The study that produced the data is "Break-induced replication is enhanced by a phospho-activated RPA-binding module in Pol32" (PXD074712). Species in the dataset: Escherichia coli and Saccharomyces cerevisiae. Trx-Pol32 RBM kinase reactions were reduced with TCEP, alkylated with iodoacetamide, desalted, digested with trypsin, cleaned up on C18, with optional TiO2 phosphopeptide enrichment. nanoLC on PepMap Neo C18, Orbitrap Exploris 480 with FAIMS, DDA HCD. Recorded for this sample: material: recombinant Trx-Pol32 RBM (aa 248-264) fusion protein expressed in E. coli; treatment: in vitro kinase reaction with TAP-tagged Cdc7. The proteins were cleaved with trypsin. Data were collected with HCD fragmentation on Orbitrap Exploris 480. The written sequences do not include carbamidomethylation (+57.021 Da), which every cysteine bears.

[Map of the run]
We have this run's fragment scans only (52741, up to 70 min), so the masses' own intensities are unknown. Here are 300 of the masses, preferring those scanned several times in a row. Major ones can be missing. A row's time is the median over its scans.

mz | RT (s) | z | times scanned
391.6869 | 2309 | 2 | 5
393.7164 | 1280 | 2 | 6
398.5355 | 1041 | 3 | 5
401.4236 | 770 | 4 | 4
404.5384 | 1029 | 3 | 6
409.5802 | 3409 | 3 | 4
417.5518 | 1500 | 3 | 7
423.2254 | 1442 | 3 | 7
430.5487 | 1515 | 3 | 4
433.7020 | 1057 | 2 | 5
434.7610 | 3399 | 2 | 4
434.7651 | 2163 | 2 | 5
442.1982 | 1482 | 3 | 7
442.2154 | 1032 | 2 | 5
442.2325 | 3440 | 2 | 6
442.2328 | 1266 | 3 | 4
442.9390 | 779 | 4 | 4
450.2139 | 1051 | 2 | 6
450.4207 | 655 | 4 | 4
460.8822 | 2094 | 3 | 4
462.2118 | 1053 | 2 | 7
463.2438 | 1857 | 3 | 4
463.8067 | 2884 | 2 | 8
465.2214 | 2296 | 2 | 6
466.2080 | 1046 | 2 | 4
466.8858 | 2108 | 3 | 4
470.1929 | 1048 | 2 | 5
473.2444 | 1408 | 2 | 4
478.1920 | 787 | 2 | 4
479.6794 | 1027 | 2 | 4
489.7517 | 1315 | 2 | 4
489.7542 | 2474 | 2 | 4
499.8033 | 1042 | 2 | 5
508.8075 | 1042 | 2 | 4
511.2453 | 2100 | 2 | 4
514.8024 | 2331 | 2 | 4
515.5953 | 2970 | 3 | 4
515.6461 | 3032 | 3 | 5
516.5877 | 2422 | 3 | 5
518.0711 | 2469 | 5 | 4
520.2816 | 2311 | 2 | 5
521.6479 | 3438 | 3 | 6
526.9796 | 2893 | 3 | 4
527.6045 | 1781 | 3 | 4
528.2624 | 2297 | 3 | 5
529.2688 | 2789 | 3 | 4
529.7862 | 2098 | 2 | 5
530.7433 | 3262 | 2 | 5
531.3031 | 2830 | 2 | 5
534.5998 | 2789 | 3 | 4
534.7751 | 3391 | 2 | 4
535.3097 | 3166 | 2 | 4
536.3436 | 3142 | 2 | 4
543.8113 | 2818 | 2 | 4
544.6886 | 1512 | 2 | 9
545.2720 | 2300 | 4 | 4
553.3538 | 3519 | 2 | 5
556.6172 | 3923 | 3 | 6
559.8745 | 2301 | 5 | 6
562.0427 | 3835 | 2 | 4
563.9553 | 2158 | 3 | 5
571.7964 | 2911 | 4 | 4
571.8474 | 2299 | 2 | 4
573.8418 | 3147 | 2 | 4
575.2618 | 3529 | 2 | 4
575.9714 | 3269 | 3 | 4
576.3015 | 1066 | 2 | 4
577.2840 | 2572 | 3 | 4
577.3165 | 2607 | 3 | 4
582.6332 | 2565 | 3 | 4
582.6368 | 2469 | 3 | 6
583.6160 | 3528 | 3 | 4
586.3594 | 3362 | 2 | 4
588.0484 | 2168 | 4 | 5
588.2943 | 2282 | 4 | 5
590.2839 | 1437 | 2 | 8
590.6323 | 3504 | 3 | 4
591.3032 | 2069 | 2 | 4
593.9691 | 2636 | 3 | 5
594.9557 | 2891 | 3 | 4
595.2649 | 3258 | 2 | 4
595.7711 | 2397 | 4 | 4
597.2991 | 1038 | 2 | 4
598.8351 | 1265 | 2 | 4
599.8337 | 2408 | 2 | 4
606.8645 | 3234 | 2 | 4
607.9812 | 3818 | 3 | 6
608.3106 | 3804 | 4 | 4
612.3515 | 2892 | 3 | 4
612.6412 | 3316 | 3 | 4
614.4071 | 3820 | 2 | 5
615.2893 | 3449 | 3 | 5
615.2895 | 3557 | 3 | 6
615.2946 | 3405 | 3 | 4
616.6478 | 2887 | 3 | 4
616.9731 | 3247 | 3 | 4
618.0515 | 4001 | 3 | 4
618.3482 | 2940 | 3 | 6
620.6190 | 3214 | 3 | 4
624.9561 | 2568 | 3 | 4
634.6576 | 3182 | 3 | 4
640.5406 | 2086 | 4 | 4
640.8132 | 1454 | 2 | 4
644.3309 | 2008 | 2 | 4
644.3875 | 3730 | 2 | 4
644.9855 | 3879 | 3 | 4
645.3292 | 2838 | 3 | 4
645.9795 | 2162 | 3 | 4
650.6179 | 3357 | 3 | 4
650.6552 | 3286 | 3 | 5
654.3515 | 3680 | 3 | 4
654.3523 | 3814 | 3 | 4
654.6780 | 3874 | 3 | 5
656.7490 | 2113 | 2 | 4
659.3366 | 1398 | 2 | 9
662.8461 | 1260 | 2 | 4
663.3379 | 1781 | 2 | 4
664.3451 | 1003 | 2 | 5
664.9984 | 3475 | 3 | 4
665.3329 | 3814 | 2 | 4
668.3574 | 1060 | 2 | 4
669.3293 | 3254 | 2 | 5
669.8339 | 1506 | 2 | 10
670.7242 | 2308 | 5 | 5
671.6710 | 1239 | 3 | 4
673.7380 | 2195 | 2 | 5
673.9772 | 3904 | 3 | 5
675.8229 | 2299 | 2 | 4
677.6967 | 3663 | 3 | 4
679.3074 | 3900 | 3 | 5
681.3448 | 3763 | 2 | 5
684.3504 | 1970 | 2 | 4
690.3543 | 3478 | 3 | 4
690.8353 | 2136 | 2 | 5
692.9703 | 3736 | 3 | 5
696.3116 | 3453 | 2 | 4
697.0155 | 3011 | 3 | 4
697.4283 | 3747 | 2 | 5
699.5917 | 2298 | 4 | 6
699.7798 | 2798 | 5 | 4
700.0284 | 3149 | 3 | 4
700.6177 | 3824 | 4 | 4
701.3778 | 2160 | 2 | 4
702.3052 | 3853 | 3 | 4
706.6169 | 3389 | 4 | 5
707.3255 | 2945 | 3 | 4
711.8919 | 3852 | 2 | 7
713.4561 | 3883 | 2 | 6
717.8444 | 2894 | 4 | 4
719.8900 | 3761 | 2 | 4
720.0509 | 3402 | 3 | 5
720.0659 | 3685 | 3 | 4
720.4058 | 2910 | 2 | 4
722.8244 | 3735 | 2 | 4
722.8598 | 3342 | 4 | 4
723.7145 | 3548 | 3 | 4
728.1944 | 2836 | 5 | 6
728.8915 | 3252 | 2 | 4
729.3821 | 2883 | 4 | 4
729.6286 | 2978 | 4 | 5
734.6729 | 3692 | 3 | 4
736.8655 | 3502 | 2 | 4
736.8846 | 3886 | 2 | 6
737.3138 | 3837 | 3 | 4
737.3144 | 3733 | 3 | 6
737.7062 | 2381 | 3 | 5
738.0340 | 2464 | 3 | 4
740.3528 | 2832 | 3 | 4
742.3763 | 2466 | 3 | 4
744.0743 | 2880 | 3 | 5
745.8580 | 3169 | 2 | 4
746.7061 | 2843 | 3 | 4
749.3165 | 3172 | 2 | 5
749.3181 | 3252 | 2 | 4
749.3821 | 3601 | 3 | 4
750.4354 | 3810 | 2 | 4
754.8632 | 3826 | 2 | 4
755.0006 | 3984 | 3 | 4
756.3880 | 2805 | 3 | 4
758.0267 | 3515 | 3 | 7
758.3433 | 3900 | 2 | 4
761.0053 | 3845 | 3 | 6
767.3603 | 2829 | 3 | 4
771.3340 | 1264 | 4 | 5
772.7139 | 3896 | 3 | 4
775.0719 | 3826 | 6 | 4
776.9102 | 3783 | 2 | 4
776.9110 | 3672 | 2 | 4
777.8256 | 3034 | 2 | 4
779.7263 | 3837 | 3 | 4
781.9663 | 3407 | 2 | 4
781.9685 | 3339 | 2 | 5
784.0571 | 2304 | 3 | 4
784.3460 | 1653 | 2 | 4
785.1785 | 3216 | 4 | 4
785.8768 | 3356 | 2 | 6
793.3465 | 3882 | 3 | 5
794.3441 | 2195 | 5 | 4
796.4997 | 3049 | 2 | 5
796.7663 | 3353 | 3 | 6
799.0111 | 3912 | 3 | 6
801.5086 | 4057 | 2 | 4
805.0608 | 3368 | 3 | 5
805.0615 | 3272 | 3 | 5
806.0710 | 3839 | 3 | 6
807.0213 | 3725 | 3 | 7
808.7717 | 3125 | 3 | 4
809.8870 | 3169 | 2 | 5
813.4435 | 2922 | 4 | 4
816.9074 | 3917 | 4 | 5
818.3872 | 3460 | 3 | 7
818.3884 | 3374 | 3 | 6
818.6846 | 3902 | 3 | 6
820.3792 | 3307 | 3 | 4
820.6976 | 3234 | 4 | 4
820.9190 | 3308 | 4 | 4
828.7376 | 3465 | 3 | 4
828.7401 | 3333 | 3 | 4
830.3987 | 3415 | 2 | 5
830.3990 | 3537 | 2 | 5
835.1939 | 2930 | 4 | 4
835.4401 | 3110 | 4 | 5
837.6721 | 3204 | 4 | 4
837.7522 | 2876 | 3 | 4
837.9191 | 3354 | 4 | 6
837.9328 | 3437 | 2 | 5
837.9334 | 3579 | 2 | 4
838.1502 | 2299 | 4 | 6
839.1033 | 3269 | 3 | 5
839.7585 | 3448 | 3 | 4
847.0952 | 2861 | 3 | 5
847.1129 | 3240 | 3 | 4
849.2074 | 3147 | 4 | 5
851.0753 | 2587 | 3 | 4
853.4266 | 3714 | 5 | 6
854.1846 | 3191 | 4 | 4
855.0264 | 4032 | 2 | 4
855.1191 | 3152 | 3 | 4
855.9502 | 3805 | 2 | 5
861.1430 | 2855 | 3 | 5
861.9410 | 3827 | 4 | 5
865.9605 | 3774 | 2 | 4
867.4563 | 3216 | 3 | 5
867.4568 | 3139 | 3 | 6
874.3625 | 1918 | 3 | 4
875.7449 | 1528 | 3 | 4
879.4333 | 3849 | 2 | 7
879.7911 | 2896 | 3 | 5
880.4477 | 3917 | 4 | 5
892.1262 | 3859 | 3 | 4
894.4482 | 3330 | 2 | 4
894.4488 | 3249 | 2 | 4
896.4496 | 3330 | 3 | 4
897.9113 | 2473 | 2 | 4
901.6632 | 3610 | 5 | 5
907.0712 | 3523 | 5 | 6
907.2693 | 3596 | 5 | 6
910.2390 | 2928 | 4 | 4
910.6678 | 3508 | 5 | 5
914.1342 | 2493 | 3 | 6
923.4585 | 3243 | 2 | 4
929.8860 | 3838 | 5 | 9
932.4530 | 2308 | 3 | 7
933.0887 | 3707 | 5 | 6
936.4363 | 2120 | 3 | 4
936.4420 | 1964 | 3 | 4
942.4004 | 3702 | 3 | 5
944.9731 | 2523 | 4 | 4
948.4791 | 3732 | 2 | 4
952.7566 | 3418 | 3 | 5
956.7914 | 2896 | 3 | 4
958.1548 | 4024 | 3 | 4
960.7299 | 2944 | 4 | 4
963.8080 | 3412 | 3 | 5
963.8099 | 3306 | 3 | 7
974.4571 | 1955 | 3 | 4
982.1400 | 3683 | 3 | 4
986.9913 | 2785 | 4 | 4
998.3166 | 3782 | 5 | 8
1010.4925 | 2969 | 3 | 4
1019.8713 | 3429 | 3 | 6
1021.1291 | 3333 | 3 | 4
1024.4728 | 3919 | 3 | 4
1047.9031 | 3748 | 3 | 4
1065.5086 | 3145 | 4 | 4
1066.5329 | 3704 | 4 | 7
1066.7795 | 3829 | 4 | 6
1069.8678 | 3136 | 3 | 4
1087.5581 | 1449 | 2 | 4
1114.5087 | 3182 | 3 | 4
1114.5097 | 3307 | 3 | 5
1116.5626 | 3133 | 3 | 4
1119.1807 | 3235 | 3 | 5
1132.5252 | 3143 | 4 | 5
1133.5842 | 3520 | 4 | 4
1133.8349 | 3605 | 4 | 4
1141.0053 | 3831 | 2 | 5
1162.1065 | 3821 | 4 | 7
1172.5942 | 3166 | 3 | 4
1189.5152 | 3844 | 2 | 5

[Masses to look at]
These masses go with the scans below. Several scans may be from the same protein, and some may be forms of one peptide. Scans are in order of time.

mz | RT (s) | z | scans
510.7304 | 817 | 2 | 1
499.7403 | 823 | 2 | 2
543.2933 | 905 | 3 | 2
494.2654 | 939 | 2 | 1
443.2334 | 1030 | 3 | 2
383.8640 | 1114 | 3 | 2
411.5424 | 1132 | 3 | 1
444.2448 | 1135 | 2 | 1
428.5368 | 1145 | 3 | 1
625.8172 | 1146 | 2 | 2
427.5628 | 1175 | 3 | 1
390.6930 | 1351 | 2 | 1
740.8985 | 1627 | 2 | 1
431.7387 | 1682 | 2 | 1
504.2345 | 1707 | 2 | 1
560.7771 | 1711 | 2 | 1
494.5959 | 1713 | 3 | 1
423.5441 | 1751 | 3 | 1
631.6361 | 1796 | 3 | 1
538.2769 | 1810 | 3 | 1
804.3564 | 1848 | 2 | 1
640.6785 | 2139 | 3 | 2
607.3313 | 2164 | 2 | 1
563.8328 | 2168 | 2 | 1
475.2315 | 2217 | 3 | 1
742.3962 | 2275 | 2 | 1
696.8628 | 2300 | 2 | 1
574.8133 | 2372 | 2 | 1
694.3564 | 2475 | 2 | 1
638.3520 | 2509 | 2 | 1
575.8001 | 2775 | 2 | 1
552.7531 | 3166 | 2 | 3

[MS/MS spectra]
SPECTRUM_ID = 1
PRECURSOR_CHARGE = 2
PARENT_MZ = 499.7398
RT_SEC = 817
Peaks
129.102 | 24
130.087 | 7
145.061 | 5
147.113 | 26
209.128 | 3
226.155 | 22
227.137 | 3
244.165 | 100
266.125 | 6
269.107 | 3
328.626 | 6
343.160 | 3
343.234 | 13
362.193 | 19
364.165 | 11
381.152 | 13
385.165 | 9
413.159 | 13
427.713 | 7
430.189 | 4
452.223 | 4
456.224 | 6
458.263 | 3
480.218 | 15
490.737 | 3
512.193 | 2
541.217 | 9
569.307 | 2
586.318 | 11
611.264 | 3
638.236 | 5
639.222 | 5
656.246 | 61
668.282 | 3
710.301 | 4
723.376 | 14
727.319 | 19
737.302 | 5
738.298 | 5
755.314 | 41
Sequence: SGMHQDVPK (confidence 0.99)
Source protein: Peptidyl-prolyl cis-trans isomerase B (ppiB, P23869)
Labelled peaks: {"y1-H2O": 129.102, "y1-NH3": 130.087, "b2": 145.061, "y1": 147.113, "y2-H2O": 226.155, "y2-NH3": 227.137, "y2": 244.165, "internal HQ": 266.125, "internal MH": 269.107, "b6^2": 328.626, "internal QDV": 343.160, "y3": 343.234, "y6^2": 362.193, "internal HQD": 381.152, "a4": 385.165, "b4": 413.159, "y7^2": 427.713, "y8^2": 456.224, "y4": 458.263, "internal HQDV": 480.218, "p-H2O^2": 490.737, "internal MHQD": 512.193, "b5": 541.217, "y5": 586.318, "b6-H2O": 638.236, "b6-NH3": 639.222, "b6": 656.246, "y6": 723.376, "a7": 727.319, "b7-H2O": 737.302, "b7": 755.314}

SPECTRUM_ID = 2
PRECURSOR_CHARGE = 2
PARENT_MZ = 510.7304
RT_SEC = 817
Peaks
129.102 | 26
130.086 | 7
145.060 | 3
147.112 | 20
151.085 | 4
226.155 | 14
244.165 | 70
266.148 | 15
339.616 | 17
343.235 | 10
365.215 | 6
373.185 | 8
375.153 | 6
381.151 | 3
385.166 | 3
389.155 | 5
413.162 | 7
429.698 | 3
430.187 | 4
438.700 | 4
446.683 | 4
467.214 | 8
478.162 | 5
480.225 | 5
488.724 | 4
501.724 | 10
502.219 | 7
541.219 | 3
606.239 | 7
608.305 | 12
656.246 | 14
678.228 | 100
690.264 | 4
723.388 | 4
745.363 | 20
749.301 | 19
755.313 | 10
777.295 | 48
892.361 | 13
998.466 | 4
Against scan 1, the neutral mass is about 21.98 Da heavier. Shared peaks include scan 1's b2, b4, b5, y1, y2 and y3. Moved by the same mass, divided by the ion's charge: that scan's b6 to 678.228, b6^2 to 339.616, b7 to 777.295, y5 to 608.305, y6 to 745.363.
Sequence: SGMHQDVPK with a sodium ion in place of a proton (+21.982 Da) (unlocalised) (confidence 0.90)
Source protein: Peptidyl-prolyl cis-trans isomerase B (ppiB, P23869)
Labelled peaks: {"y1-H2O": 129.102, "y1-NH3": 130.086, "b2": 145.060, "y1": 147.112, "y2-H2O": 226.155, "y2": 244.165, "b6^2": 339.616, "y3": 343.235, "y6^2": 373.185, "a4": 385.166, "b7^2": 389.155, "b4": 413.162, "y7-H2O^2": 429.698, "y7-NH3^2": 430.187, "y7^2": 438.700, "y8^2": 467.214, "p-H2O^2": 501.724, "p-NH3^2": 502.219, "b5": 541.219, "y5": 608.305, "b6": 678.228, "y6": 745.363, "a7": 749.301, "b7": 777.295}

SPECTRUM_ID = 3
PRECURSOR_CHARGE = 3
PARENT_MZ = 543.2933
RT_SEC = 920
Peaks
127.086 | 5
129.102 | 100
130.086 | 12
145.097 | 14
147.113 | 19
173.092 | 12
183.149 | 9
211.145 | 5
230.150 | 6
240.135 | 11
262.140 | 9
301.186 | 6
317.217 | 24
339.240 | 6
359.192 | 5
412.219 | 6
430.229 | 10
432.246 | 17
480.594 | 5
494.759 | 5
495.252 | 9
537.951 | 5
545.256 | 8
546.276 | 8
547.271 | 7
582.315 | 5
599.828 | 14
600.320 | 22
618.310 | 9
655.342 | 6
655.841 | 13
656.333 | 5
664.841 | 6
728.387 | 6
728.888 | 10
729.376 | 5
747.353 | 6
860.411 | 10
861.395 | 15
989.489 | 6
Sequence: ATKEPIKNEANN[Deamidated]GLK (confidence 0.98)
Source protein: Peptidyl-prolyl cis-trans isomerase B (ppiB, P23869)
Labelled peaks: {"y1-H2O": 129.102, "y1-NH3": 130.086, "a2": 145.097, "y1": 147.113, "b2": 173.092, "b3": 301.186, "y3": 317.217, "internal PIK": 339.240, "internal TKE": 359.192, "b4-H2O": 412.219, "b4": 430.229, "y4": 432.246, "y9^2": 494.759, "y11^2": 599.828, "y12-H2O^2": 655.342, "y12-NH3^2": 655.841, "b12^2": 656.333, "y13^2": 728.387, "y13^2+i": 728.888, "y8": 860.411}

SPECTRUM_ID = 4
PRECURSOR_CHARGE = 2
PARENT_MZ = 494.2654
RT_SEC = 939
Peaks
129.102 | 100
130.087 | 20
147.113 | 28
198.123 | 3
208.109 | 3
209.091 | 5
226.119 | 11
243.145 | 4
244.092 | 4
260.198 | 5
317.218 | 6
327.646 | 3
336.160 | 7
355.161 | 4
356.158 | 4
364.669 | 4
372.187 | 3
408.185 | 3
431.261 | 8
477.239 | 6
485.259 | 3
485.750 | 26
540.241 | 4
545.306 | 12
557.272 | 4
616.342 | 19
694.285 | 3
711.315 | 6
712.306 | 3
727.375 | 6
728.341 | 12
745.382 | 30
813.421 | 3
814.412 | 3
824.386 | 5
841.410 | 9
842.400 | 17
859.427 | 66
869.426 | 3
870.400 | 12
Relative to scan 3, this peptide measures about 640.34 Da lighter. The peaks in common include that scan's y1 and y3. Moved by the same mass, divided by the ion's charge: scan 3's b12^2 to 336.160 (b6^2 here).
Sequence: KNEANNGLK (confidence 0.99)
Source protein: Peptidyl-prolyl cis-trans isomerase B (ppiB, P23869)
Labelled peaks: {"y1-H2O": 129.102, "y1-NH3": 130.087, "y1": 147.113, "b2-NH3": 226.119, "b2": 243.145, "internal NE": 244.092, "y2": 260.198, "y3": 317.218, "b6-NH3^2": 327.646, "b6^2": 336.160, "b3-NH3": 355.161, "b7-NH3^2": 356.158, "b7^2": 364.669, "b3": 372.187, "y4": 431.261, "p-H2O^2": 485.259, "p-NH3^2": 485.750, "b5-NH3": 540.241, "y5": 545.306, "b5": 557.272, "y6": 616.342, "y7-H2O": 727.375, "y7": 745.382, "a8": 813.421, "b8-NH3": 824.386, "b8": 841.410, "y8-NH3": 842.400, "y8": 859.427}

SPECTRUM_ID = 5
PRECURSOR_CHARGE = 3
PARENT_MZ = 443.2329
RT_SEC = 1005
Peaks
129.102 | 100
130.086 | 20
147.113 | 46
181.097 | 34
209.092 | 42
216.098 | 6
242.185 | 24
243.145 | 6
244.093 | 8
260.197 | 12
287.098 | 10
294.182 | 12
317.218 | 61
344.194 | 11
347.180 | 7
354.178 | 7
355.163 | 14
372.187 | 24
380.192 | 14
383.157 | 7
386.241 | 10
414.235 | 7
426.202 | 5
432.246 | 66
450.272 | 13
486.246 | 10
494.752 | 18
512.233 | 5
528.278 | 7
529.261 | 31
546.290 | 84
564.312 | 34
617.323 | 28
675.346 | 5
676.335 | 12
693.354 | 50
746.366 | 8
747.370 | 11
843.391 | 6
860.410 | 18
Against scan 3, this peptide measures about 300.18 Da lighter. Recurring here: scan 3's y1, y3, y4, y8 and y9^2.
Sequence: EPIKNEANN[Deamidated]GLK (confidence 0.99)
Source protein: Peptidyl-prolyl cis-trans isomerase B (ppiB, P23869)
Labelled peaks: {"y1-H2O": 129.102, "y1-NH3": 130.086, "y1": 147.113, "b2-H2O": 209.092, "internal NE-CO": 216.098, "y2-H2O": 242.185, "internal KN": 243.145, "internal NE": 244.093, "y2": 260.197, "internal NN[Deamidated]G": 287.098, "y3": 317.218, "b6-H2O^2": 347.180, "internal KNE-H2O": 354.178, "internal KNE": 372.187, "y4-H2O": 414.235, "y4": 432.246, "b4-H2O": 450.272, "y9-NH3^2": 486.246, "y9^2": 494.752, "y5-NH3": 529.261, "y5": 546.290, "b5-H2O": 564.312, "y6": 617.323, "b6-H2O": 693.354, "y7": 746.366, "y8-NH3": 843.391, "y8": 860.410}

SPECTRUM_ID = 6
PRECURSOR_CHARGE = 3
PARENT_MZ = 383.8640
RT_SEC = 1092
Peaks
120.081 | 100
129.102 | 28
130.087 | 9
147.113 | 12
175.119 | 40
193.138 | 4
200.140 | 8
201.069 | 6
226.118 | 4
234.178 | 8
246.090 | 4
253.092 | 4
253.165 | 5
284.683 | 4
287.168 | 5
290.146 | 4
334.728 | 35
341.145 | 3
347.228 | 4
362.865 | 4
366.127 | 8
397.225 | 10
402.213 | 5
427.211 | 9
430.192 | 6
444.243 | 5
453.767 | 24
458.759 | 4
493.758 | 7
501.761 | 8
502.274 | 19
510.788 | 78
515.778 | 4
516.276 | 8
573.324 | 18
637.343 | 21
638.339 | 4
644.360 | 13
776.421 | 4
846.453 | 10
Sequence: FDDKAPETVK (confidence 0.99)
Source protein: Peptidyl-prolyl cis-trans isomerase B (ppiB, P23869)
Labelled peaks: {"immonium F": 120.081, "y1-H2O": 129.102, "y1-NH3": 130.087, "y1": 147.113, "y5^2": 287.168, "y3": 347.228, "internal DDKA": 430.192, "y8^2": 444.243, "y9^2": 501.761, "y5": 573.324, "y6": 644.360}

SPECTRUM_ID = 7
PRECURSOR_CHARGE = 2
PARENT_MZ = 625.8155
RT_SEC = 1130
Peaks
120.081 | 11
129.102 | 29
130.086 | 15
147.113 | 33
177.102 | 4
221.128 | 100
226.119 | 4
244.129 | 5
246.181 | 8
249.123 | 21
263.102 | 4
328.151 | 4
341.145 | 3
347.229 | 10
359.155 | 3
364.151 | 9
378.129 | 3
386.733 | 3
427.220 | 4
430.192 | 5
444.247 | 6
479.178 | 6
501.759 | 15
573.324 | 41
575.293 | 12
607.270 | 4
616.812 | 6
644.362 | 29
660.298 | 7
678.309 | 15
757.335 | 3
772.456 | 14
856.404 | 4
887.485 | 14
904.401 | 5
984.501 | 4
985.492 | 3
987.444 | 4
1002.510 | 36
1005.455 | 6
Against scan 6, this peptide measures about 101.05 Da heavier. The peaks in common include scan 6's y1, y3, y5, y6, y8^2 and y9^2.
Sequence: TFDDKAPETVK (confidence 0.99)
Source protein: Peptidyl-prolyl cis-trans isomerase B (ppiB, P23869)
Labelled peaks: {"immonium F": 120.081, "y1-H2O": 129.102, "y1-NH3": 130.086, "y1": 147.113, "a2": 221.128, "internal DK": 244.129, "y2": 246.181, "b2": 249.123, "internal FD": 263.102, "internal PET": 328.151, "y3": 347.229, "internal DDK": 359.155, "b3": 364.151, "internal FDD": 378.129, "y7^2": 386.733, "internal PETV": 427.220, "internal DDKA": 430.192, "y8^2": 444.247, "b4": 479.178, "y9^2": 501.759, "y5": 573.324, "y10^2": 575.293, "b5": 607.270, "p-H2O^2": 616.812, "y6": 644.362, "b6-H2O": 660.298, "b6": 678.309, "y7": 772.456, "y8": 887.485, "b8": 904.401, "y9-H2O": 984.501, "y9-NH3": 985.492, "b9-H2O": 987.444, "y9": 1002.510, "b9": 1005.455}

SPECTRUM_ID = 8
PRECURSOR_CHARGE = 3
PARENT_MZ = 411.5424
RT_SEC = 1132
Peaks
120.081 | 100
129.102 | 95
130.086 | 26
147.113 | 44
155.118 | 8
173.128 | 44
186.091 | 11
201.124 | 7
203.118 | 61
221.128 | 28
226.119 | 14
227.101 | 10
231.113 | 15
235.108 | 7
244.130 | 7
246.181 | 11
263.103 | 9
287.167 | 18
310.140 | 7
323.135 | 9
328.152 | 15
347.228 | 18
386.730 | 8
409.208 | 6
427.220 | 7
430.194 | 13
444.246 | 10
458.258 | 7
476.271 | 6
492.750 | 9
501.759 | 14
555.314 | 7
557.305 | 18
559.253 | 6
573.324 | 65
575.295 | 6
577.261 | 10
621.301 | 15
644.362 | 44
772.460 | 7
Compared with scan 7, this peptide measures about 18.01 Da lighter. Recurring here: scan 7's y3, y5, y6, y7, y7^2, y8^2, y9^2 and y10^2. Shifted by that mass: scan 7's b2 to 231.113.
Sequence: T[Dehydrated]FDDKAPETVK (confidence 0.90)
Source protein: Peptidyl-prolyl cis-trans isomerase B (ppiB, P23869)
Labelled peaks: {"immonium F": 120.081, "y1-H2O": 129.102, "y1-NH3": 130.086, "y1": 147.113, "internal TV-CO": 173.128, "internal TV": 201.124, "a2": 203.118, "internal PE": 227.101, "b2": 231.113, "internal FD-CO": 235.108, "internal DK": 244.130, "y2": 246.181, "internal FD": 263.103, "y5^2": 287.167, "internal PET-H2O": 310.140, "internal PET": 328.152, "y3": 347.228, "y7^2": 386.730, "internal PETV": 427.220, "internal DDKA": 430.194, "y8^2": 444.246, "y4-H2O": 458.258, "y4": 476.271, "y9-H2O^2": 492.750, "y9^2": 501.759, "y5-H2O": 555.314, "y5": 573.324, "y10^2": 575.295, "y6": 644.362, "y7": 772.460}

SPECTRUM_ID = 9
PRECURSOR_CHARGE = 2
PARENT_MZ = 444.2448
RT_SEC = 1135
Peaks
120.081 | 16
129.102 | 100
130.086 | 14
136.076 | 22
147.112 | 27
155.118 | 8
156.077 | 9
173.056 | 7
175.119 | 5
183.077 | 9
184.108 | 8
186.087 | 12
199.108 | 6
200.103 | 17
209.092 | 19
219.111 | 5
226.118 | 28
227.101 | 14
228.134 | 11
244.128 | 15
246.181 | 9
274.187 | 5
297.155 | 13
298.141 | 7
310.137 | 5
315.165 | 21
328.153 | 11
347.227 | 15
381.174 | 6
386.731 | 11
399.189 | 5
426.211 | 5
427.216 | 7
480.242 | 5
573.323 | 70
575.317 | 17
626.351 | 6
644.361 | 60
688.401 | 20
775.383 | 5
Relative to scan 6, the neutral mass is about 262.10 Da lighter. Recurring here: scan 6's y1, y3, y5 and y6.
Sequence: DKAPETVK (confidence 0.99)
Source protein: Peptidyl-prolyl cis-trans isomerase B (ppiB, P23869)
Labelled peaks: {"y1-H2O": 129.102, "y1-NH3": 130.086, "y1": 147.112, "b2-H2O": 226.118, "b2-NH3": 227.101, "b2": 244.128, "y2": 246.181, "b3-H2O": 297.155, "b3-NH3": 298.141, "b3": 315.165, "y3": 347.227, "y7^2": 386.731, "internal APET": 399.189, "internal PETV": 427.216, "y5": 573.323, "y6-H2O": 626.351, "y6": 644.361}

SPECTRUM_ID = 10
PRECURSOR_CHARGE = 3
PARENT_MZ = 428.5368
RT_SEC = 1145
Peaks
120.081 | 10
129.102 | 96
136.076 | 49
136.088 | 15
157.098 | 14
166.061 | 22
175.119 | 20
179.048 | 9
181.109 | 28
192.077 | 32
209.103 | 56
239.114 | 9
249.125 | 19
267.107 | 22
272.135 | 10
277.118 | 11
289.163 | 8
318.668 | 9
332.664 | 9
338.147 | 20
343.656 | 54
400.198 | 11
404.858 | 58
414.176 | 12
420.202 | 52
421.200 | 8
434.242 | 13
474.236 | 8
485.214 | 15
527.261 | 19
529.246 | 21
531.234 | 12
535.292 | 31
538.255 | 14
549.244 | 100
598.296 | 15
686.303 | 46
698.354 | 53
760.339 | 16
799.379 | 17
Sequence: AHEFLHEMNR (confidence 0.99)
Source protein: Trehalose-6-phosphate hydrolase (treC, P28904)
Labelled peaks: {"immonium F": 120.081, "y1": 175.119, "a2": 181.109, "b2": 209.103, "internal HE-CO": 239.114, "internal EF-CO": 249.125, "internal HE": 267.107, "y2-NH3": 272.135, "internal EF": 277.118, "y2": 289.163, "b3": 338.147, "y5^2": 343.656, "y6^2": 400.198, "y9^3": 404.858, "internal HEF": 414.176, "y3": 420.202, "b4": 485.214, "internal HEFL": 527.261, "y8-H2O^2": 529.246, "y4-H2O": 531.234, "y8^2": 538.255, "y4": 549.244, "b5": 598.296, "y5": 686.303, "y6": 799.379}

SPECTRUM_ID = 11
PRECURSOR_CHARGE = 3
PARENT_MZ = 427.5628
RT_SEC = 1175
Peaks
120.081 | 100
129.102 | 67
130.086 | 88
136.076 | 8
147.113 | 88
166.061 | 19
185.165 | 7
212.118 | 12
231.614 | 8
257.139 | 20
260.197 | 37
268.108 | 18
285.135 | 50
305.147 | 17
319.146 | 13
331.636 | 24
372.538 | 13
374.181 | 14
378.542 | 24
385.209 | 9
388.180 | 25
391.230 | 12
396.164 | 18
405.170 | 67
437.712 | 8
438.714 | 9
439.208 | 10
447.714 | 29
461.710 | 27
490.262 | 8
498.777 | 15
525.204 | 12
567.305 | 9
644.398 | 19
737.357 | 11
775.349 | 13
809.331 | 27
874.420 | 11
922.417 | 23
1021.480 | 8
Sequence: FHTNHGDIVIK (confidence 0.99)
Source protein: Peptidyl-prolyl cis-trans isomerase B (ppiB, P23869)
Labelled peaks: {"immonium F": 120.081, "y1-H2O": 129.102, "y1-NH3": 130.086, "y1": 147.113, "a2": 257.139, "y2": 260.197, "b2": 285.135, "b5^2": 319.146, "y10^3": 378.542, "internal GDIV": 385.209, "y7^2": 391.230, "b7-H2O^2": 396.164, "b7^2": 405.170, "b8^2": 461.710, "y9-NH3^2": 490.262, "y9^2": 498.777, "y10^2": 567.305, "y6": 644.398, "b7": 809.331, "b8": 922.417, "b9": 1021.480}

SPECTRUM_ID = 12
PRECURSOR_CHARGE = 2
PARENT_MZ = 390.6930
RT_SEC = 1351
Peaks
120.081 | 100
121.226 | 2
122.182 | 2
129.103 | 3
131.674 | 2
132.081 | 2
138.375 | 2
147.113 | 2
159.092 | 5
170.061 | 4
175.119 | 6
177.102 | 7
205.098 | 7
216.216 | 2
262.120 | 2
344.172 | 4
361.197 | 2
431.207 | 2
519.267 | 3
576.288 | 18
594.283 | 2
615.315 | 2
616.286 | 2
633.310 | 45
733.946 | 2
Sequence: FGGSAWR (confidence 0.98)
Source protein: Trehalose-6-phosphate hydrolase (treC, P28904) (or a close relative)
Labelled peaks: {"immonium F": 120.081, "immonium W": 159.092, "y1": 175.119, "a2": 177.102, "b2": 205.098, "b3": 262.120, "y2-NH3": 344.172, "y2": 361.197, "y4": 519.267, "y5": 576.288, "y6-NH3": 616.286, "y6": 633.310}

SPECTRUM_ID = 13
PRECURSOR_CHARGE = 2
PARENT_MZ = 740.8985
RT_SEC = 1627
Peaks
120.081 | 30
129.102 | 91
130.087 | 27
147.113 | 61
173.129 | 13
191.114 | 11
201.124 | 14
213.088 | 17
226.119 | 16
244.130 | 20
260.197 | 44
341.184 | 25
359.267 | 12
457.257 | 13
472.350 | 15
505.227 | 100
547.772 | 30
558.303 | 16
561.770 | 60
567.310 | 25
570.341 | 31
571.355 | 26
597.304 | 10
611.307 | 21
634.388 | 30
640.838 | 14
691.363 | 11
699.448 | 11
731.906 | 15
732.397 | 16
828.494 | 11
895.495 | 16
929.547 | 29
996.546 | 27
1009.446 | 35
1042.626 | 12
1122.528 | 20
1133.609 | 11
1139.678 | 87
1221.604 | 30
Compared with scan 11, the neutral mass is about 200.12 Da heavier. Shared peaks include scan 11's y1, y2 and y10^2. Shifted by that mass, divided by the ion's charge: that scan's b7 to 1009.446 (b9 here), b7^2 to 505.227 (b9^2 here), b8 to 1122.528 (b10 here), b8^2 to 561.770 (b10^2 here), b9 to 1221.604 (b11 here).
Sequence: VTFHTNHGDIVIK (confidence 0.99)
Source protein: Peptidyl-prolyl cis-trans isomerase B (ppiB, P23869)
Labelled peaks: {"immonium F": 120.081, "y1-H2O": 129.102, "y1-NH3": 130.087, "y1": 147.113, "a2": 173.129, "b2": 201.124, "y2": 260.197, "y3": 359.267, "y4": 472.350, "b9^2": 505.227, "y10-H2O^2": 558.303, "b10^2": 561.770, "y10^2": 567.310, "y5-NH3": 570.341, "b11^2": 611.307, "y11^2": 640.838, "y12^2": 691.363, "p-NH3^2": 732.397, "y8": 895.495, "y9": 996.546, "b9": 1009.446, "b10": 1122.528, "y10": 1133.609, "b11": 1221.604}

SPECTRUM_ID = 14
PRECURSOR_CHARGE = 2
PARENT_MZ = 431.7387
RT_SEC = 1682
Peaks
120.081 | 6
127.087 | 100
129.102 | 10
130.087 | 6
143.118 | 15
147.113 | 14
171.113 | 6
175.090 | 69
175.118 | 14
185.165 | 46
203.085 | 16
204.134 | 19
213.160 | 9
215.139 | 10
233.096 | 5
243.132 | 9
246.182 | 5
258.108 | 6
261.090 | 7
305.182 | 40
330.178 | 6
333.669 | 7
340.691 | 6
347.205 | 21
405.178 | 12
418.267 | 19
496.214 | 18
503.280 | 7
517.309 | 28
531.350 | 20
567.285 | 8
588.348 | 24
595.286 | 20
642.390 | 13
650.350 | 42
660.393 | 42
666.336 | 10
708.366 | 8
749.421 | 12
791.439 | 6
Sequence: AMELLTGK (confidence 0.99)
Source protein: Aerobic respiration control sensor protein ArcB (arcB, P58363)
Labelled peaks: {"y1-H2O": 129.102, "y1-NH3": 130.087, "y1": 147.113, "a2": 175.090, "b2": 203.085, "y2": 204.134, "y3": 305.182, "y4": 418.267, "y5": 531.350, "y6": 660.393, "y7": 791.439}

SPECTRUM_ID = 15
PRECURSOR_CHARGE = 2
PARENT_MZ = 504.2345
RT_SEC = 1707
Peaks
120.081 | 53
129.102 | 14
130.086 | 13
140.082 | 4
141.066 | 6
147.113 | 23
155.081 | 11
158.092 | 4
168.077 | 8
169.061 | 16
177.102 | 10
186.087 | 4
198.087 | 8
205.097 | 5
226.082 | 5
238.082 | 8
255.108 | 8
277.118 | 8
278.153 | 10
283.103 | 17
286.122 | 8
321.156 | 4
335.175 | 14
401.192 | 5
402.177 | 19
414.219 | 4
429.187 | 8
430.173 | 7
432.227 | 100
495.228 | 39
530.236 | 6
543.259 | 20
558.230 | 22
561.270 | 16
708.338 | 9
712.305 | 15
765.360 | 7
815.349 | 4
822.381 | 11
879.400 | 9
Sequence: QGGGFEPGMK (confidence 0.99)
Source protein: Peptidyl-prolyl cis-trans isomerase B (ppiB, P23869)
Labelled peaks: {"immonium F": 120.081, "y1-H2O": 129.102, "y1-NH3": 130.086, "y1": 147.113, "internal PG": 155.081, "a2": 158.092, "b2-H2O": 168.077, "b2-NH3": 169.061, "internal GF-CO": 177.102, "b2": 186.087, "internal GF": 205.097, "b3-NH3": 226.082, "internal FE": 277.118, "y2": 278.153, "b4-NH3": 283.103, "internal PGM": 286.122, "y3": 335.175, "y4-H2O": 414.219, "b5-H2O": 429.187, "b5-NH3": 430.173, "y4": 432.227, "p-H2O^2": 495.228, "y5-H2O": 543.259, "b6-H2O": 558.230, "y5": 561.270, "y6": 708.338, "b8-H2O": 712.305, "y7": 765.360, "y8": 822.381, "y9": 879.400}

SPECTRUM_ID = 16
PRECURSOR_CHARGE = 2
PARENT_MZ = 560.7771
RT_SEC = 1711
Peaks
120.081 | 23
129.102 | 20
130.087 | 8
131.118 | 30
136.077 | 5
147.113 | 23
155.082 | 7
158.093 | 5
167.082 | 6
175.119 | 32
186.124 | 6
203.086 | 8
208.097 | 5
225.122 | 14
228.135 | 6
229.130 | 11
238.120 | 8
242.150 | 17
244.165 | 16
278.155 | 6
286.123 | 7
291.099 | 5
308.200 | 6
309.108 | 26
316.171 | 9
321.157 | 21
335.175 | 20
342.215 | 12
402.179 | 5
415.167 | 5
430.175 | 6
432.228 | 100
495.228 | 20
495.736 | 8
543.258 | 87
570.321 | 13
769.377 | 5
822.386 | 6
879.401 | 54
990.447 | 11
Against scan 15, this peptide measures about 113.09 Da heavier. Recurring here: that scan's y1, y2, y3, y4, y8 and y9.
Sequence: IQGGGFEPGMK (confidence 0.99)
Source protein: Peptidyl-prolyl cis-trans isomerase B (ppiB, P23869)
Labelled peaks: {"immonium F": 120.081, "y1-H2O": 129.102, "y1-NH3": 130.087, "y1": 147.113, "internal PG": 155.082, "b2-NH3": 225.122, "b2": 242.150, "y2": 278.155, "internal PGM": 286.123, "y3": 335.175, "internal EPGM": 415.167, "y4": 432.228, "y10-H2O^2": 495.228, "b6-NH3": 543.258, "y8": 822.386, "y9": 879.401, "y10-NH3": 990.447}

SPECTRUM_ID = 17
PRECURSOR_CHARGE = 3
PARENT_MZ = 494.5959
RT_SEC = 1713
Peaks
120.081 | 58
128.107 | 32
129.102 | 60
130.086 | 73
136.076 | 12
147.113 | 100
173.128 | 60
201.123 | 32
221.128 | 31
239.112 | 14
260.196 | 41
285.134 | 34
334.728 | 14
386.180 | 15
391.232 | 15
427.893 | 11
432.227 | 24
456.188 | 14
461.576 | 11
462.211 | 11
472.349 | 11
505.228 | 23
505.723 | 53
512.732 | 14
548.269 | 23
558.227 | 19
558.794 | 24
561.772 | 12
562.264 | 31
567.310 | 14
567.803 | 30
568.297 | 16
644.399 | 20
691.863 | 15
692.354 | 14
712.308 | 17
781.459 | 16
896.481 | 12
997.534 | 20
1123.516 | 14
Relative to scan 13, the neutral mass is about 0.98 Da heavier. Recurring here: that scan's b2, y1, y2 and y4. Shifted by that mass, divided by the ion's charge: that scan's b9^2 to 505.723, b10 to 1123.516, b10^2 to 562.264, y8 to 896.481, y9 to 997.534.
Sequence: VTFHTN[Deamidated]HGDIVIK (confidence 0.99)
Source protein: Peptidyl-prolyl cis-trans isomerase B (ppiB, P23869)
Labelled peaks: {"immonium F": 120.081, "y1-H2O": 129.102, "y1-NH3": 130.086, "y1": 147.113, "a2": 173.128, "b2": 201.123, "internal HT": 239.112, "y2": 260.196, "internal FH": 285.134, "internal TFH": 386.180, "y7^2": 391.232, "y11^3": 427.893, "y12^3": 461.576, "y4": 472.349, "b9^2": 505.723, "y10-H2O^2": 558.794, "b10^2": 562.264, "y10^2": 567.803, "b5-H2O": 568.297, "y6": 644.399, "y12^2": 691.863, "y7": 781.459, "y8": 896.481, "y9": 997.534, "b10": 1123.516}

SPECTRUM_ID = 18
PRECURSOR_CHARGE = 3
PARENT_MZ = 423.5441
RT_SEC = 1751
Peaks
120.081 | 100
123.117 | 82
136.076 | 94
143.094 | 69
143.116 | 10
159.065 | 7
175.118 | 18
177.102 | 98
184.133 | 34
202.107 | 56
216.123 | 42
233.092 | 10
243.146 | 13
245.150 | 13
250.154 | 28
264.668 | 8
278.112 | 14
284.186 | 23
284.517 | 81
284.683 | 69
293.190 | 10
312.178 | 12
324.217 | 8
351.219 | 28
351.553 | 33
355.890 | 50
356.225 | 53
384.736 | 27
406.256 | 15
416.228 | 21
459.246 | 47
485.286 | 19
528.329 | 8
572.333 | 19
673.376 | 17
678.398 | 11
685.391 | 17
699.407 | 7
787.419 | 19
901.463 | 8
Sequence: GFYNNTIFHR (confidence 0.99)
Source protein: Peptidyl-prolyl cis-trans isomerase B (ppiB, P23869)
Labelled peaks: {"immonium F": 120.081, "immonium Y": 136.076, "y1": 175.118, "a2": 177.102, "y2": 312.178, "y3": 459.246, "y4": 572.333, "y5": 673.376, "y6": 787.419, "y7": 901.463}

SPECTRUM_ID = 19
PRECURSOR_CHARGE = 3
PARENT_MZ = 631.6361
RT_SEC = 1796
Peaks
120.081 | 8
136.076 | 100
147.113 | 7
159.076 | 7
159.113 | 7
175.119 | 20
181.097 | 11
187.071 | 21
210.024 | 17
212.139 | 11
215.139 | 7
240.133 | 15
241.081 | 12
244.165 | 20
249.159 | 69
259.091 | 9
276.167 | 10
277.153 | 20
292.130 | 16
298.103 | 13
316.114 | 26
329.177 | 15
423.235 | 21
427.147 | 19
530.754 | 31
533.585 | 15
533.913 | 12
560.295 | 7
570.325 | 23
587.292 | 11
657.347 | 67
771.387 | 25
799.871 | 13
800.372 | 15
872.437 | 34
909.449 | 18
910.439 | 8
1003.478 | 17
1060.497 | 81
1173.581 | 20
Sequence: IYQGEEIGMTNPHFTR (confidence 0.99)
Source protein: Trehalose-6-phosphate hydrolase (treC, P28904)
Labelled peaks: {"immonium F": 120.081, "immonium Y": 136.076, "internal GE-CO": 159.076, "y1": 175.119, "internal GE": 187.071, "internal EE-H2O": 241.081, "a2": 249.159, "internal EE": 259.091, "y2": 276.167, "b2": 277.153, "internal YQ": 292.130, "internal GEE-H2O": 298.103, "internal GEE": 316.114, "y5^2": 329.177, "y3": 423.235, "y9^2": 530.754, "y4": 560.295, "y10^2": 587.292, "y5": 657.347, "y6": 771.387, "y14-H2O^2": 799.871, "b14-H2O^2": 800.372, "y7": 872.437, "y8": 1003.478, "y9": 1060.497, "y10": 1173.581}

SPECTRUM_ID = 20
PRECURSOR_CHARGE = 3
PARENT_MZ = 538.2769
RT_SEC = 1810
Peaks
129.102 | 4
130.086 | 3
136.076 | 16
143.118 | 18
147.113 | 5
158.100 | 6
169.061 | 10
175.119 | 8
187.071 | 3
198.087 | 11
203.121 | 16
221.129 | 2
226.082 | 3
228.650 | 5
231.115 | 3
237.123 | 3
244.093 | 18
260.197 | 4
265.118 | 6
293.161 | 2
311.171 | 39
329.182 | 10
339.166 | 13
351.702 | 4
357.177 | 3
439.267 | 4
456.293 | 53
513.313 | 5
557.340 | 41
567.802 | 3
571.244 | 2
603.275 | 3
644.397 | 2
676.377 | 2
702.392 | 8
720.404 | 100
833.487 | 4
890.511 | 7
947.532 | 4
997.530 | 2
Compared with scan 17, the neutral mass is about 131.04 Da heavier. The peaks in common include scan 17's y1, y2, y6, y9 and y10^2. Moved by the same mass, divided by the ion's charge: scan 17's b9^2 to 571.244 (b10^2 here).
Sequence: MVTFHTN[Deamidated]HGDIVIK (confidence 0.85)
Source protein: Peptidyl-prolyl cis-trans isomerase B (ppiB, P23869)
Labelled peaks: {"y1-H2O": 129.102, "y1-NH3": 130.086, "y1": 147.113, "a2": 203.121, "b2": 231.115, "y2": 260.197, "y10^2": 567.802, "b10^2": 571.244, "y6": 644.397, "y9": 997.530}

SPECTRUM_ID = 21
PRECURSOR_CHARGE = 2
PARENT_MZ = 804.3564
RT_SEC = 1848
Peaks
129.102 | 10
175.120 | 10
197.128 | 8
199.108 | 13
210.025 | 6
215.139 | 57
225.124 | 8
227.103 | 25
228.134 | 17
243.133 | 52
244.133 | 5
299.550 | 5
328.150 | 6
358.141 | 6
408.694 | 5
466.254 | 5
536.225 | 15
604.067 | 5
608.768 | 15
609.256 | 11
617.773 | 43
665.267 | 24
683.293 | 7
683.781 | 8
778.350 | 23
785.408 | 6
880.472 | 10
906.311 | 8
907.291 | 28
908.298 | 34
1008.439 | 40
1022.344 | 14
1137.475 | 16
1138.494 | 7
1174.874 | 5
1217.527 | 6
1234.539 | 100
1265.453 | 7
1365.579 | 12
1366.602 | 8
Sequence: EIMPETEIENCSR (confidence 0.99)
Source protein: NTE family protein RssA (rssA, P0AFR0)
Labelled peaks: {"y1": 175.120, "internal PE-CO": 199.108, "a2": 215.139, "b2-H2O": 225.124, "internal PE": 227.103, "b2": 243.133, "internal PET": 328.150, "internal MPE": 358.141, "y4": 536.225, "y10-H2O^2": 608.768, "y10-NH3^2": 609.256, "y10^2": 617.773, "y5": 665.267, "y11^2": 683.293, "y6": 778.350, "y8": 1008.439, "y9": 1137.475, "y10": 1234.539, "y11": 1365.579}

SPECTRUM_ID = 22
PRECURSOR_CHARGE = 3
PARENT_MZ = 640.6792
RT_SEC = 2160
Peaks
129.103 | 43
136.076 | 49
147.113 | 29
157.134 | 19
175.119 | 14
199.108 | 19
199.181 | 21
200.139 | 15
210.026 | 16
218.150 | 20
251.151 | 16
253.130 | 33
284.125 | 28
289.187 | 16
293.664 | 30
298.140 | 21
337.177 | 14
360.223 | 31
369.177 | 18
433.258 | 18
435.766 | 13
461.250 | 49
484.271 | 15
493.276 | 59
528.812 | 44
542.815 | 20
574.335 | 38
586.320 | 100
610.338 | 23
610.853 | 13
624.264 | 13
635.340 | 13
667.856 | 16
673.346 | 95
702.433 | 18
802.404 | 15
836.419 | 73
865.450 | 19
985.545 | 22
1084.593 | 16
Sequence: [Gln->pyro-Glu]-QLVHLKPADVYSPEAAAK (confidence 0.99)
Source protein: Aerobic respiration control sensor protein ArcB (arcB, P58363)
Labelled peaks: {"y1-H2O": 129.103, "immonium Y": 136.076, "y1": 147.113, "y2-H2O": 200.139, "y2": 218.150, "internal HL": 251.151, "internal PAD": 284.125, "y3": 289.187, "y6^2": 293.664, "internal PEA": 298.140, "y7^2": 337.177, "y4": 360.223, "internal PEAA": 369.177, "a4": 433.258, "b8^2": 435.766, "b4": 461.250, "b9-H2O^2": 484.271, "b9^2": 493.276, "b10^2": 542.815, "b5": 574.335, "y6": 586.320, "b12^2": 667.856, "y7": 673.346, "b6": 702.433, "y8": 836.419, "b9": 985.545}

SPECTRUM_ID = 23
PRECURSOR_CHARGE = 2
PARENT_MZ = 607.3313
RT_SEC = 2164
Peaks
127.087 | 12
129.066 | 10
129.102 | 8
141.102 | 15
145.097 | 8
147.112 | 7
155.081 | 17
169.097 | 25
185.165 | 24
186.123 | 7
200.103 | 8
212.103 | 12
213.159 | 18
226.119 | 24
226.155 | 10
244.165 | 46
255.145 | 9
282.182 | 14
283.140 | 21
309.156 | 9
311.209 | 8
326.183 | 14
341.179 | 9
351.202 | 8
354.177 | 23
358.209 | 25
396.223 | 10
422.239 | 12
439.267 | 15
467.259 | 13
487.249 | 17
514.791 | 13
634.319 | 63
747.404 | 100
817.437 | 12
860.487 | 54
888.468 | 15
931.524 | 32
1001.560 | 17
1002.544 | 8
Sequence: AGGPALLFENPK (confidence 0.99)
Source protein: 3-octaprenyl-4-hydroxybenzoate carboxy-lyase (ubiD, P58194)
Labelled peaks: {"internal GP-CO": 127.087, "b2": 129.066, "y1-H2O": 129.102, "internal PA-CO": 141.102, "y1": 147.112, "internal GP": 155.081, "internal PA": 169.097, "internal NP": 212.103, "internal GPA": 226.119, "y2-H2O": 226.155, "y2": 244.165, "a4": 255.145, "internal PAL": 282.182, "b4": 283.140, "a5": 326.183, "y3-NH3": 341.179, "b5": 354.177, "y3": 358.209, "a6": 439.267, "b6": 467.259, "y4": 487.249, "y9^2": 514.791, "y5": 634.319, "y6": 747.404, "y7": 860.487, "y8": 931.524}

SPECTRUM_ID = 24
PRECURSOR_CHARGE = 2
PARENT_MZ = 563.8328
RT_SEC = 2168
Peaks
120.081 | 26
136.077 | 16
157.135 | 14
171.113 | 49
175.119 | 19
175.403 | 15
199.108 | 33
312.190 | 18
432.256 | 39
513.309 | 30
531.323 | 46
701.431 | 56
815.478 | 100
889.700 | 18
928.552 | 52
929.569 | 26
Sequence: TPLNGIVGLSR (confidence 0.99)
Source protein: Aerobic respiration control sensor protein ArcB (arcB, P58363)
Labelled peaks: {"a2": 171.113, "y1": 175.119, "b2": 199.108, "b3": 312.190, "y4": 432.256, "y10^2": 513.309, "y5": 531.323, "y7": 701.431, "y8": 815.478, "y9": 928.552}

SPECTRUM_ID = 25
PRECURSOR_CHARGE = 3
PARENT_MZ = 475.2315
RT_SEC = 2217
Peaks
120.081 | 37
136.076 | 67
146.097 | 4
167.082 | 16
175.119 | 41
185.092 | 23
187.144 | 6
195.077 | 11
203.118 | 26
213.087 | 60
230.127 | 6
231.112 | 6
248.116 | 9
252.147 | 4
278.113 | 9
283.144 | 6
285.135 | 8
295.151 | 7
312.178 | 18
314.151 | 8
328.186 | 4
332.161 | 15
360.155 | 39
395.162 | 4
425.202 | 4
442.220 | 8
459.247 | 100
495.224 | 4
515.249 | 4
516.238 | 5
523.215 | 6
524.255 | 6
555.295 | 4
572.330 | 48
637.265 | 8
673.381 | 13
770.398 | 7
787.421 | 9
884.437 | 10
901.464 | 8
Compared with scan 18, the neutral mass is about 155.06 Da heavier. Shared peaks include scan 18's y1, y2, y3, y4, y5, y6 and y7.
Sequence: [Delta:H(2)C(2)]-EGFYNNTIFHR (confidence 0.90)
Source protein: Peptidyl-prolyl cis-trans isomerase B (ppiB, P23869)
Labelled peaks: {"immonium F": 120.081, "immonium Y": 136.076, "y1": 175.119, "a2": 185.092, "b2-H2O": 195.077, "b2": 213.087, "y3^2": 230.127, "internal YN": 278.113, "internal FH": 285.135, "y2-NH3": 295.151, "y2": 312.178, "y5-H2O^2": 328.186, "a3": 332.161, "b3": 360.155, "y3-NH3": 442.220, "y3": 459.247, "a4": 495.224, "b4": 523.215, "y8-NH3^2": 524.255, "y4": 572.330, "b5": 637.265, "y5": 673.381, "y6-NH3": 770.398, "y6": 787.421, "y7-NH3": 884.437, "y7": 901.464}

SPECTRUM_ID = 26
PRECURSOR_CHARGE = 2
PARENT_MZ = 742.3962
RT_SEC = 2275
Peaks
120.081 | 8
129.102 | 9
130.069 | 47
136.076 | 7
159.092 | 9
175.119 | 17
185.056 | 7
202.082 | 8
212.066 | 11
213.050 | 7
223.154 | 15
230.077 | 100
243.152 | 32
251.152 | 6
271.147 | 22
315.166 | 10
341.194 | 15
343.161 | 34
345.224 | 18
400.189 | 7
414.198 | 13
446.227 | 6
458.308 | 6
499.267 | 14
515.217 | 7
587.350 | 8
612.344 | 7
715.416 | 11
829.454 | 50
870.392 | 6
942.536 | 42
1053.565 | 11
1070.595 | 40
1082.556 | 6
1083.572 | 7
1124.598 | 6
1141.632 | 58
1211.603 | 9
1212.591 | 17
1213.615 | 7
Sequence: DNIAQLNQEIAVR (confidence 0.99)
Source protein: Aerobic respiration control sensor protein ArcB (arcB, P58363)
Labelled peaks: {"y1": 175.119, "a2": 202.082, "b2-H2O": 212.066, "b2-NH3": 213.050, "b2": 230.077, "a3": 315.166, "b3": 343.161, "y3": 345.224, "b4": 414.198, "y4": 458.308, "y5": 587.350, "y6": 715.416, "y7": 829.454, "y8": 942.536, "y9-NH3": 1053.565, "y9": 1070.595, "y10-NH3": 1124.598, "y10": 1141.632}

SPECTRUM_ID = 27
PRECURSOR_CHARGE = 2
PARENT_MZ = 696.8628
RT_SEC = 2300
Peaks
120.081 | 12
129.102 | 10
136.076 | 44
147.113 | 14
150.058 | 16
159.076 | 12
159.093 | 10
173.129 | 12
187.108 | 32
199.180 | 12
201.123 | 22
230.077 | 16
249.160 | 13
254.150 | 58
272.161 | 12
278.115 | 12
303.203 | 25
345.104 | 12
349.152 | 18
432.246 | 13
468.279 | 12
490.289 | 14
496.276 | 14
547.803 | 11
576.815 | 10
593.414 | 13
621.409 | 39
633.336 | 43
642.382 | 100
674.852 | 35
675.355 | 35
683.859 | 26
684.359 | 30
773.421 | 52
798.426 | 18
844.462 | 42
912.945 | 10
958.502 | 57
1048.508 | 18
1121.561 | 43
Sequence: ASIYNAMPLEGVK (confidence 0.99)
Source protein: Phosphoserine aminotransferase (serC, Q8XEA7)
Labelled peaks: {"y1-H2O": 129.102, "immonium Y": 136.076, "y1": 147.113, "b2": 159.076, "internal SI-CO": 173.129, "internal SI": 201.123, "b3-H2O": 254.150, "b3": 272.161, "internal YN": 278.115, "y3": 303.203, "internal YNA": 349.152, "y4": 432.246, "internal PLEGV": 496.276, "y6": 642.382, "y7": 773.421, "y8": 844.462, "y9": 958.502, "y10": 1121.561}

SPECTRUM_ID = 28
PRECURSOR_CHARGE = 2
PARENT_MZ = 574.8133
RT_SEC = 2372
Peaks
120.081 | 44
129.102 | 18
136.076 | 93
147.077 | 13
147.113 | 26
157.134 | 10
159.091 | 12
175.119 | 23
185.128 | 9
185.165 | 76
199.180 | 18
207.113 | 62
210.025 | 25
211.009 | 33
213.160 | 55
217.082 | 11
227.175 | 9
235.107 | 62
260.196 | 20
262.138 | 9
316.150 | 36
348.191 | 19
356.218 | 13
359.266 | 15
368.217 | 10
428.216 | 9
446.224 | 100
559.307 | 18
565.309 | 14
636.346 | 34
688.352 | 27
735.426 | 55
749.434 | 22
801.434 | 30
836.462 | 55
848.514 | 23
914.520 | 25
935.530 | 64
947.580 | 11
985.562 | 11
Sequence: YALLEIPSDK (confidence 0.99)
Source protein: Polyphosphate kinase (ppk, P0A7B2)
Labelled peaks: {"y1-H2O": 129.102, "immonium Y": 136.076, "y1": 147.113, "internal AL-CO": 157.134, "internal AL": 185.128, "internal LL-CO": 199.180, "a2": 207.113, "internal LL": 227.175, "b2": 235.107, "y2": 262.138, "b3": 348.191, "internal LLE": 356.218, "y4-H2O": 428.216, "y4": 446.224, "y5": 559.307, "y6": 688.352, "y7": 801.434, "y8": 914.520, "y9": 985.562}

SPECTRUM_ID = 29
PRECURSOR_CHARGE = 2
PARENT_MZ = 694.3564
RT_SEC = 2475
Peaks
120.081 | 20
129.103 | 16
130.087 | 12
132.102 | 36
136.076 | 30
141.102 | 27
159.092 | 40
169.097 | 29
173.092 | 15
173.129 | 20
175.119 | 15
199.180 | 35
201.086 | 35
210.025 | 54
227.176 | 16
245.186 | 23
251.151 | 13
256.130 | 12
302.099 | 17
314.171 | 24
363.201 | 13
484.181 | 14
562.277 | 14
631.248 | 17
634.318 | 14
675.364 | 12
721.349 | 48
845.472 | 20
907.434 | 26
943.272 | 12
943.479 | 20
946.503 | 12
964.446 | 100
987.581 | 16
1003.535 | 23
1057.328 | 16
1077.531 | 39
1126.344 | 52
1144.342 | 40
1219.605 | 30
Sequence: PASEGTGIIAGGAMR (confidence 0.99)
Source protein: Small ribosomal subunit protein uS5 (rpsE, P0A7W3)
Labelled peaks: {"a2": 141.102, "b2": 169.097, "y1": 175.119, "b3": 256.130, "y6": 562.277, "y7": 675.364, "y9": 845.472, "y11": 1003.535, "y13": 1219.605}

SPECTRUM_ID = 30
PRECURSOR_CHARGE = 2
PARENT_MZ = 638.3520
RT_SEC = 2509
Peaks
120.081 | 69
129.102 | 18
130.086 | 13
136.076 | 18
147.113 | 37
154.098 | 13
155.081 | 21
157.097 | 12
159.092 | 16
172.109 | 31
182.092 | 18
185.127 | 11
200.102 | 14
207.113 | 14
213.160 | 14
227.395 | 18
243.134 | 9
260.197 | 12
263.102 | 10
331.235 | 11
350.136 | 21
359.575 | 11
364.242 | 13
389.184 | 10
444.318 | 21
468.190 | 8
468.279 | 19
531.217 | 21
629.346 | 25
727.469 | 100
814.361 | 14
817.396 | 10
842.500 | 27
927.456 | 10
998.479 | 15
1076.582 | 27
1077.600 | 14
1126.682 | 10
Sequence: QASFDPSVLAIK (confidence 0.99)
Source protein: Polyphosphate kinase (ppk, P0A7B2)
Labelled peaks: {"immonium F": 120.081, "y1-H2O": 129.102, "y1-NH3": 130.086, "y1": 147.113, "a2": 172.109, "b2-H2O": 182.092, "internal LA": 185.127, "b2": 200.102, "internal VL": 213.160, "y2": 260.197, "internal FD": 263.102, "y3": 331.235, "internal SFD": 350.136, "y7^2": 364.242, "y4": 444.318, "internal PSVLA": 468.279, "b5-H2O": 531.217, "p-H2O^2": 629.346, "y7": 727.469, "b8-H2O": 814.361, "y8": 842.500, "b9-H2O": 927.456, "b10-H2O": 998.479, "y10": 1076.582}

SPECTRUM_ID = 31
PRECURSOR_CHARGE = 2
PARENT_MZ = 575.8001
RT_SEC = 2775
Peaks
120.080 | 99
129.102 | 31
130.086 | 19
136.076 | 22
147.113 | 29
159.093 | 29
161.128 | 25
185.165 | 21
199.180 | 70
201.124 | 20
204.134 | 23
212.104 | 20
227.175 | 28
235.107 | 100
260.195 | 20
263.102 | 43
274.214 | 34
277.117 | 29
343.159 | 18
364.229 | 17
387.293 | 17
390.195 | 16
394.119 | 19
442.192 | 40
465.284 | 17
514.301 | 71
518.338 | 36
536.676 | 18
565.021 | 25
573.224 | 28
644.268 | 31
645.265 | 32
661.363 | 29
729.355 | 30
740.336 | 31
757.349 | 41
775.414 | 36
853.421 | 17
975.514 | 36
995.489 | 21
Sequence: DFINFPNVGK (confidence 0.99)
Source protein: Polyphosphate kinase (ppk, P0A7B2)
Labelled peaks: {"immonium F": 120.080, "y1-H2O": 129.102, "y1-NH3": 130.086, "y1": 147.113, "y2": 204.134, "a2": 235.107, "b2": 263.102, "y5": 514.301, "y6": 661.363, "y7": 775.414}

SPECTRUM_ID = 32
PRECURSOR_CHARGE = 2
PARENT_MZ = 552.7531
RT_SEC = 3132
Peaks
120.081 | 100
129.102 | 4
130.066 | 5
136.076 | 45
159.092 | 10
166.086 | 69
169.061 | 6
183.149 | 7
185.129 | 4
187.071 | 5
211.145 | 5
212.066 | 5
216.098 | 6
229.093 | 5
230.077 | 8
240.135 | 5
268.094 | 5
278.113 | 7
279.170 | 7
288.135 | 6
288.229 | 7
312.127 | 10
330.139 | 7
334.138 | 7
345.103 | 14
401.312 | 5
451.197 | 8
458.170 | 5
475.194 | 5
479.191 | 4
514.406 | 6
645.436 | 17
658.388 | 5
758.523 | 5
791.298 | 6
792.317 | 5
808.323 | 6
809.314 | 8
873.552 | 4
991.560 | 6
Sequence: EGFYNNTIF (confidence 0.95)
Source protein: Peptidyl-prolyl cis-trans isomerase B (ppiB, P23869)
Labelled peaks: {"immonium F": 120.081, "immonium Y": 136.076, "y1": 166.086, "b2-H2O": 169.061, "b2": 187.071, "internal NT": 216.098, "internal NN": 229.093, "internal YN": 278.113, "y2": 279.170, "internal NNT": 330.139, "b3": 334.138, "b4-H2O": 479.191, "b7-H2O": 808.323, "b7-NH3": 809.314}

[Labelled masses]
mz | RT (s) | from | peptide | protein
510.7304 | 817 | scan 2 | SGMHQDVPK plus a sodium ion in place of a proton (+21.982 Da), site not determined | ppiB
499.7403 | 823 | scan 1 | SGMHQDVPK | ppiB
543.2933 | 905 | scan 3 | ATKEPIKNEANN[Deamidated]GLK | ppiB
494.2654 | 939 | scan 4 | KNEANNGLK | ppiB
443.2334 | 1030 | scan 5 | EPIKNEANN[Deamidated]GLK | ppiB
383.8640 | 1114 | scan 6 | FDDKAPETVK | ppiB
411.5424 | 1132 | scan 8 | T[Dehydrated]FDDKAPETVK | ppiB
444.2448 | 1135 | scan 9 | DKAPETVK | ppiB
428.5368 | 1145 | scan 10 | AHEFLHEMNR | treC
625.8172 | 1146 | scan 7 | TFDDKAPETVK | ppiB
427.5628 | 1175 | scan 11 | FHTNHGDIVIK | ppiB
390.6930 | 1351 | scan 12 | FGGSAWR | treC (or a close relative)
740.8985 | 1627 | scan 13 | VTFHTNHGDIVIK | ppiB
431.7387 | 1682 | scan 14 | AMELLTGK | arcB
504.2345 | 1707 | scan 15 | QGGGFEPGMK | ppiB
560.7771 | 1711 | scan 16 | IQGGGFEPGMK | ppiB
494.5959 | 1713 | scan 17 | VTFHTN[Deamidated]HGDIVIK | ppiB
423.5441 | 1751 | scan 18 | GFYNNTIFHR | ppiB
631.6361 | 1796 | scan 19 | IYQGEEIGMTNPHFTR | treC
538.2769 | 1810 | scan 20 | MVTFHTN[Deamidated]HGDIVIK | ppiB
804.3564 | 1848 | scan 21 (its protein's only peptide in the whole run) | EIMPETEIENCSR | rssA (rests on one peptide)
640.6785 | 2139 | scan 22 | [Gln->pyro-Glu]-QLVHLKPADVYSPEAAAK | arcB
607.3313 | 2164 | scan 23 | AGGPALLFENPK | ubiD
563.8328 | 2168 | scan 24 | TPLNGIVGLSR | arcB
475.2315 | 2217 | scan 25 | [Delta:H(2)C(2)]-EGFYNNTIFHR | ppiB
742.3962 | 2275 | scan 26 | DNIAQLNQEIAVR | arcB
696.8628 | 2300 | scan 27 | ASIYNAMPLEGVK | serC
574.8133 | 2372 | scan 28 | YALLEIPSDK | ppk
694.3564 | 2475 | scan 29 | PASEGTGIIAGGAMR | rpsE
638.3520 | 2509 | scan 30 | QASFDPSVLAIK | ppk
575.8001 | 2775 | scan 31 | DFINFPNVGK | ppk
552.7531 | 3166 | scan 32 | EGFYNNTIF | ppiB

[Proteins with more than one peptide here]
- Scans 1, 2, 3, 4, 5, 6, 7, 8, 9, 11, 13, 15, 16, 17, 18, 20, 25 and 32: 15 peptides of Peptidyl-prolyl cis-trans isomerase B (ppiB, P23869). These scans cover residues 1-25, 33-43, 50-60, 63-77 and 144-152 of its 164 residues.
- Scans 10, 12 and 19: 3 peptides of Trehalose-6-phosphate hydrolase (treC, P28904). These scans cover residues 145-151, 229-238 and 360-375 of its 551 residues. 1 of the peptides could also come from a close relative.
- Scans 14, 22, 24 and 26: 4 peptides of Aerobic respiration control sensor protein ArcB (arcB, P58363). These scans cover residues 110-122, 183-190, 194-211 and 296-306 of its 778 residues.
- Scans 28, 30 and 31: 3 peptides of Polyphosphate kinase (ppk, P0A7B2). These scans cover residues 169-178, 299-308 and 359-370 of its 688 residues.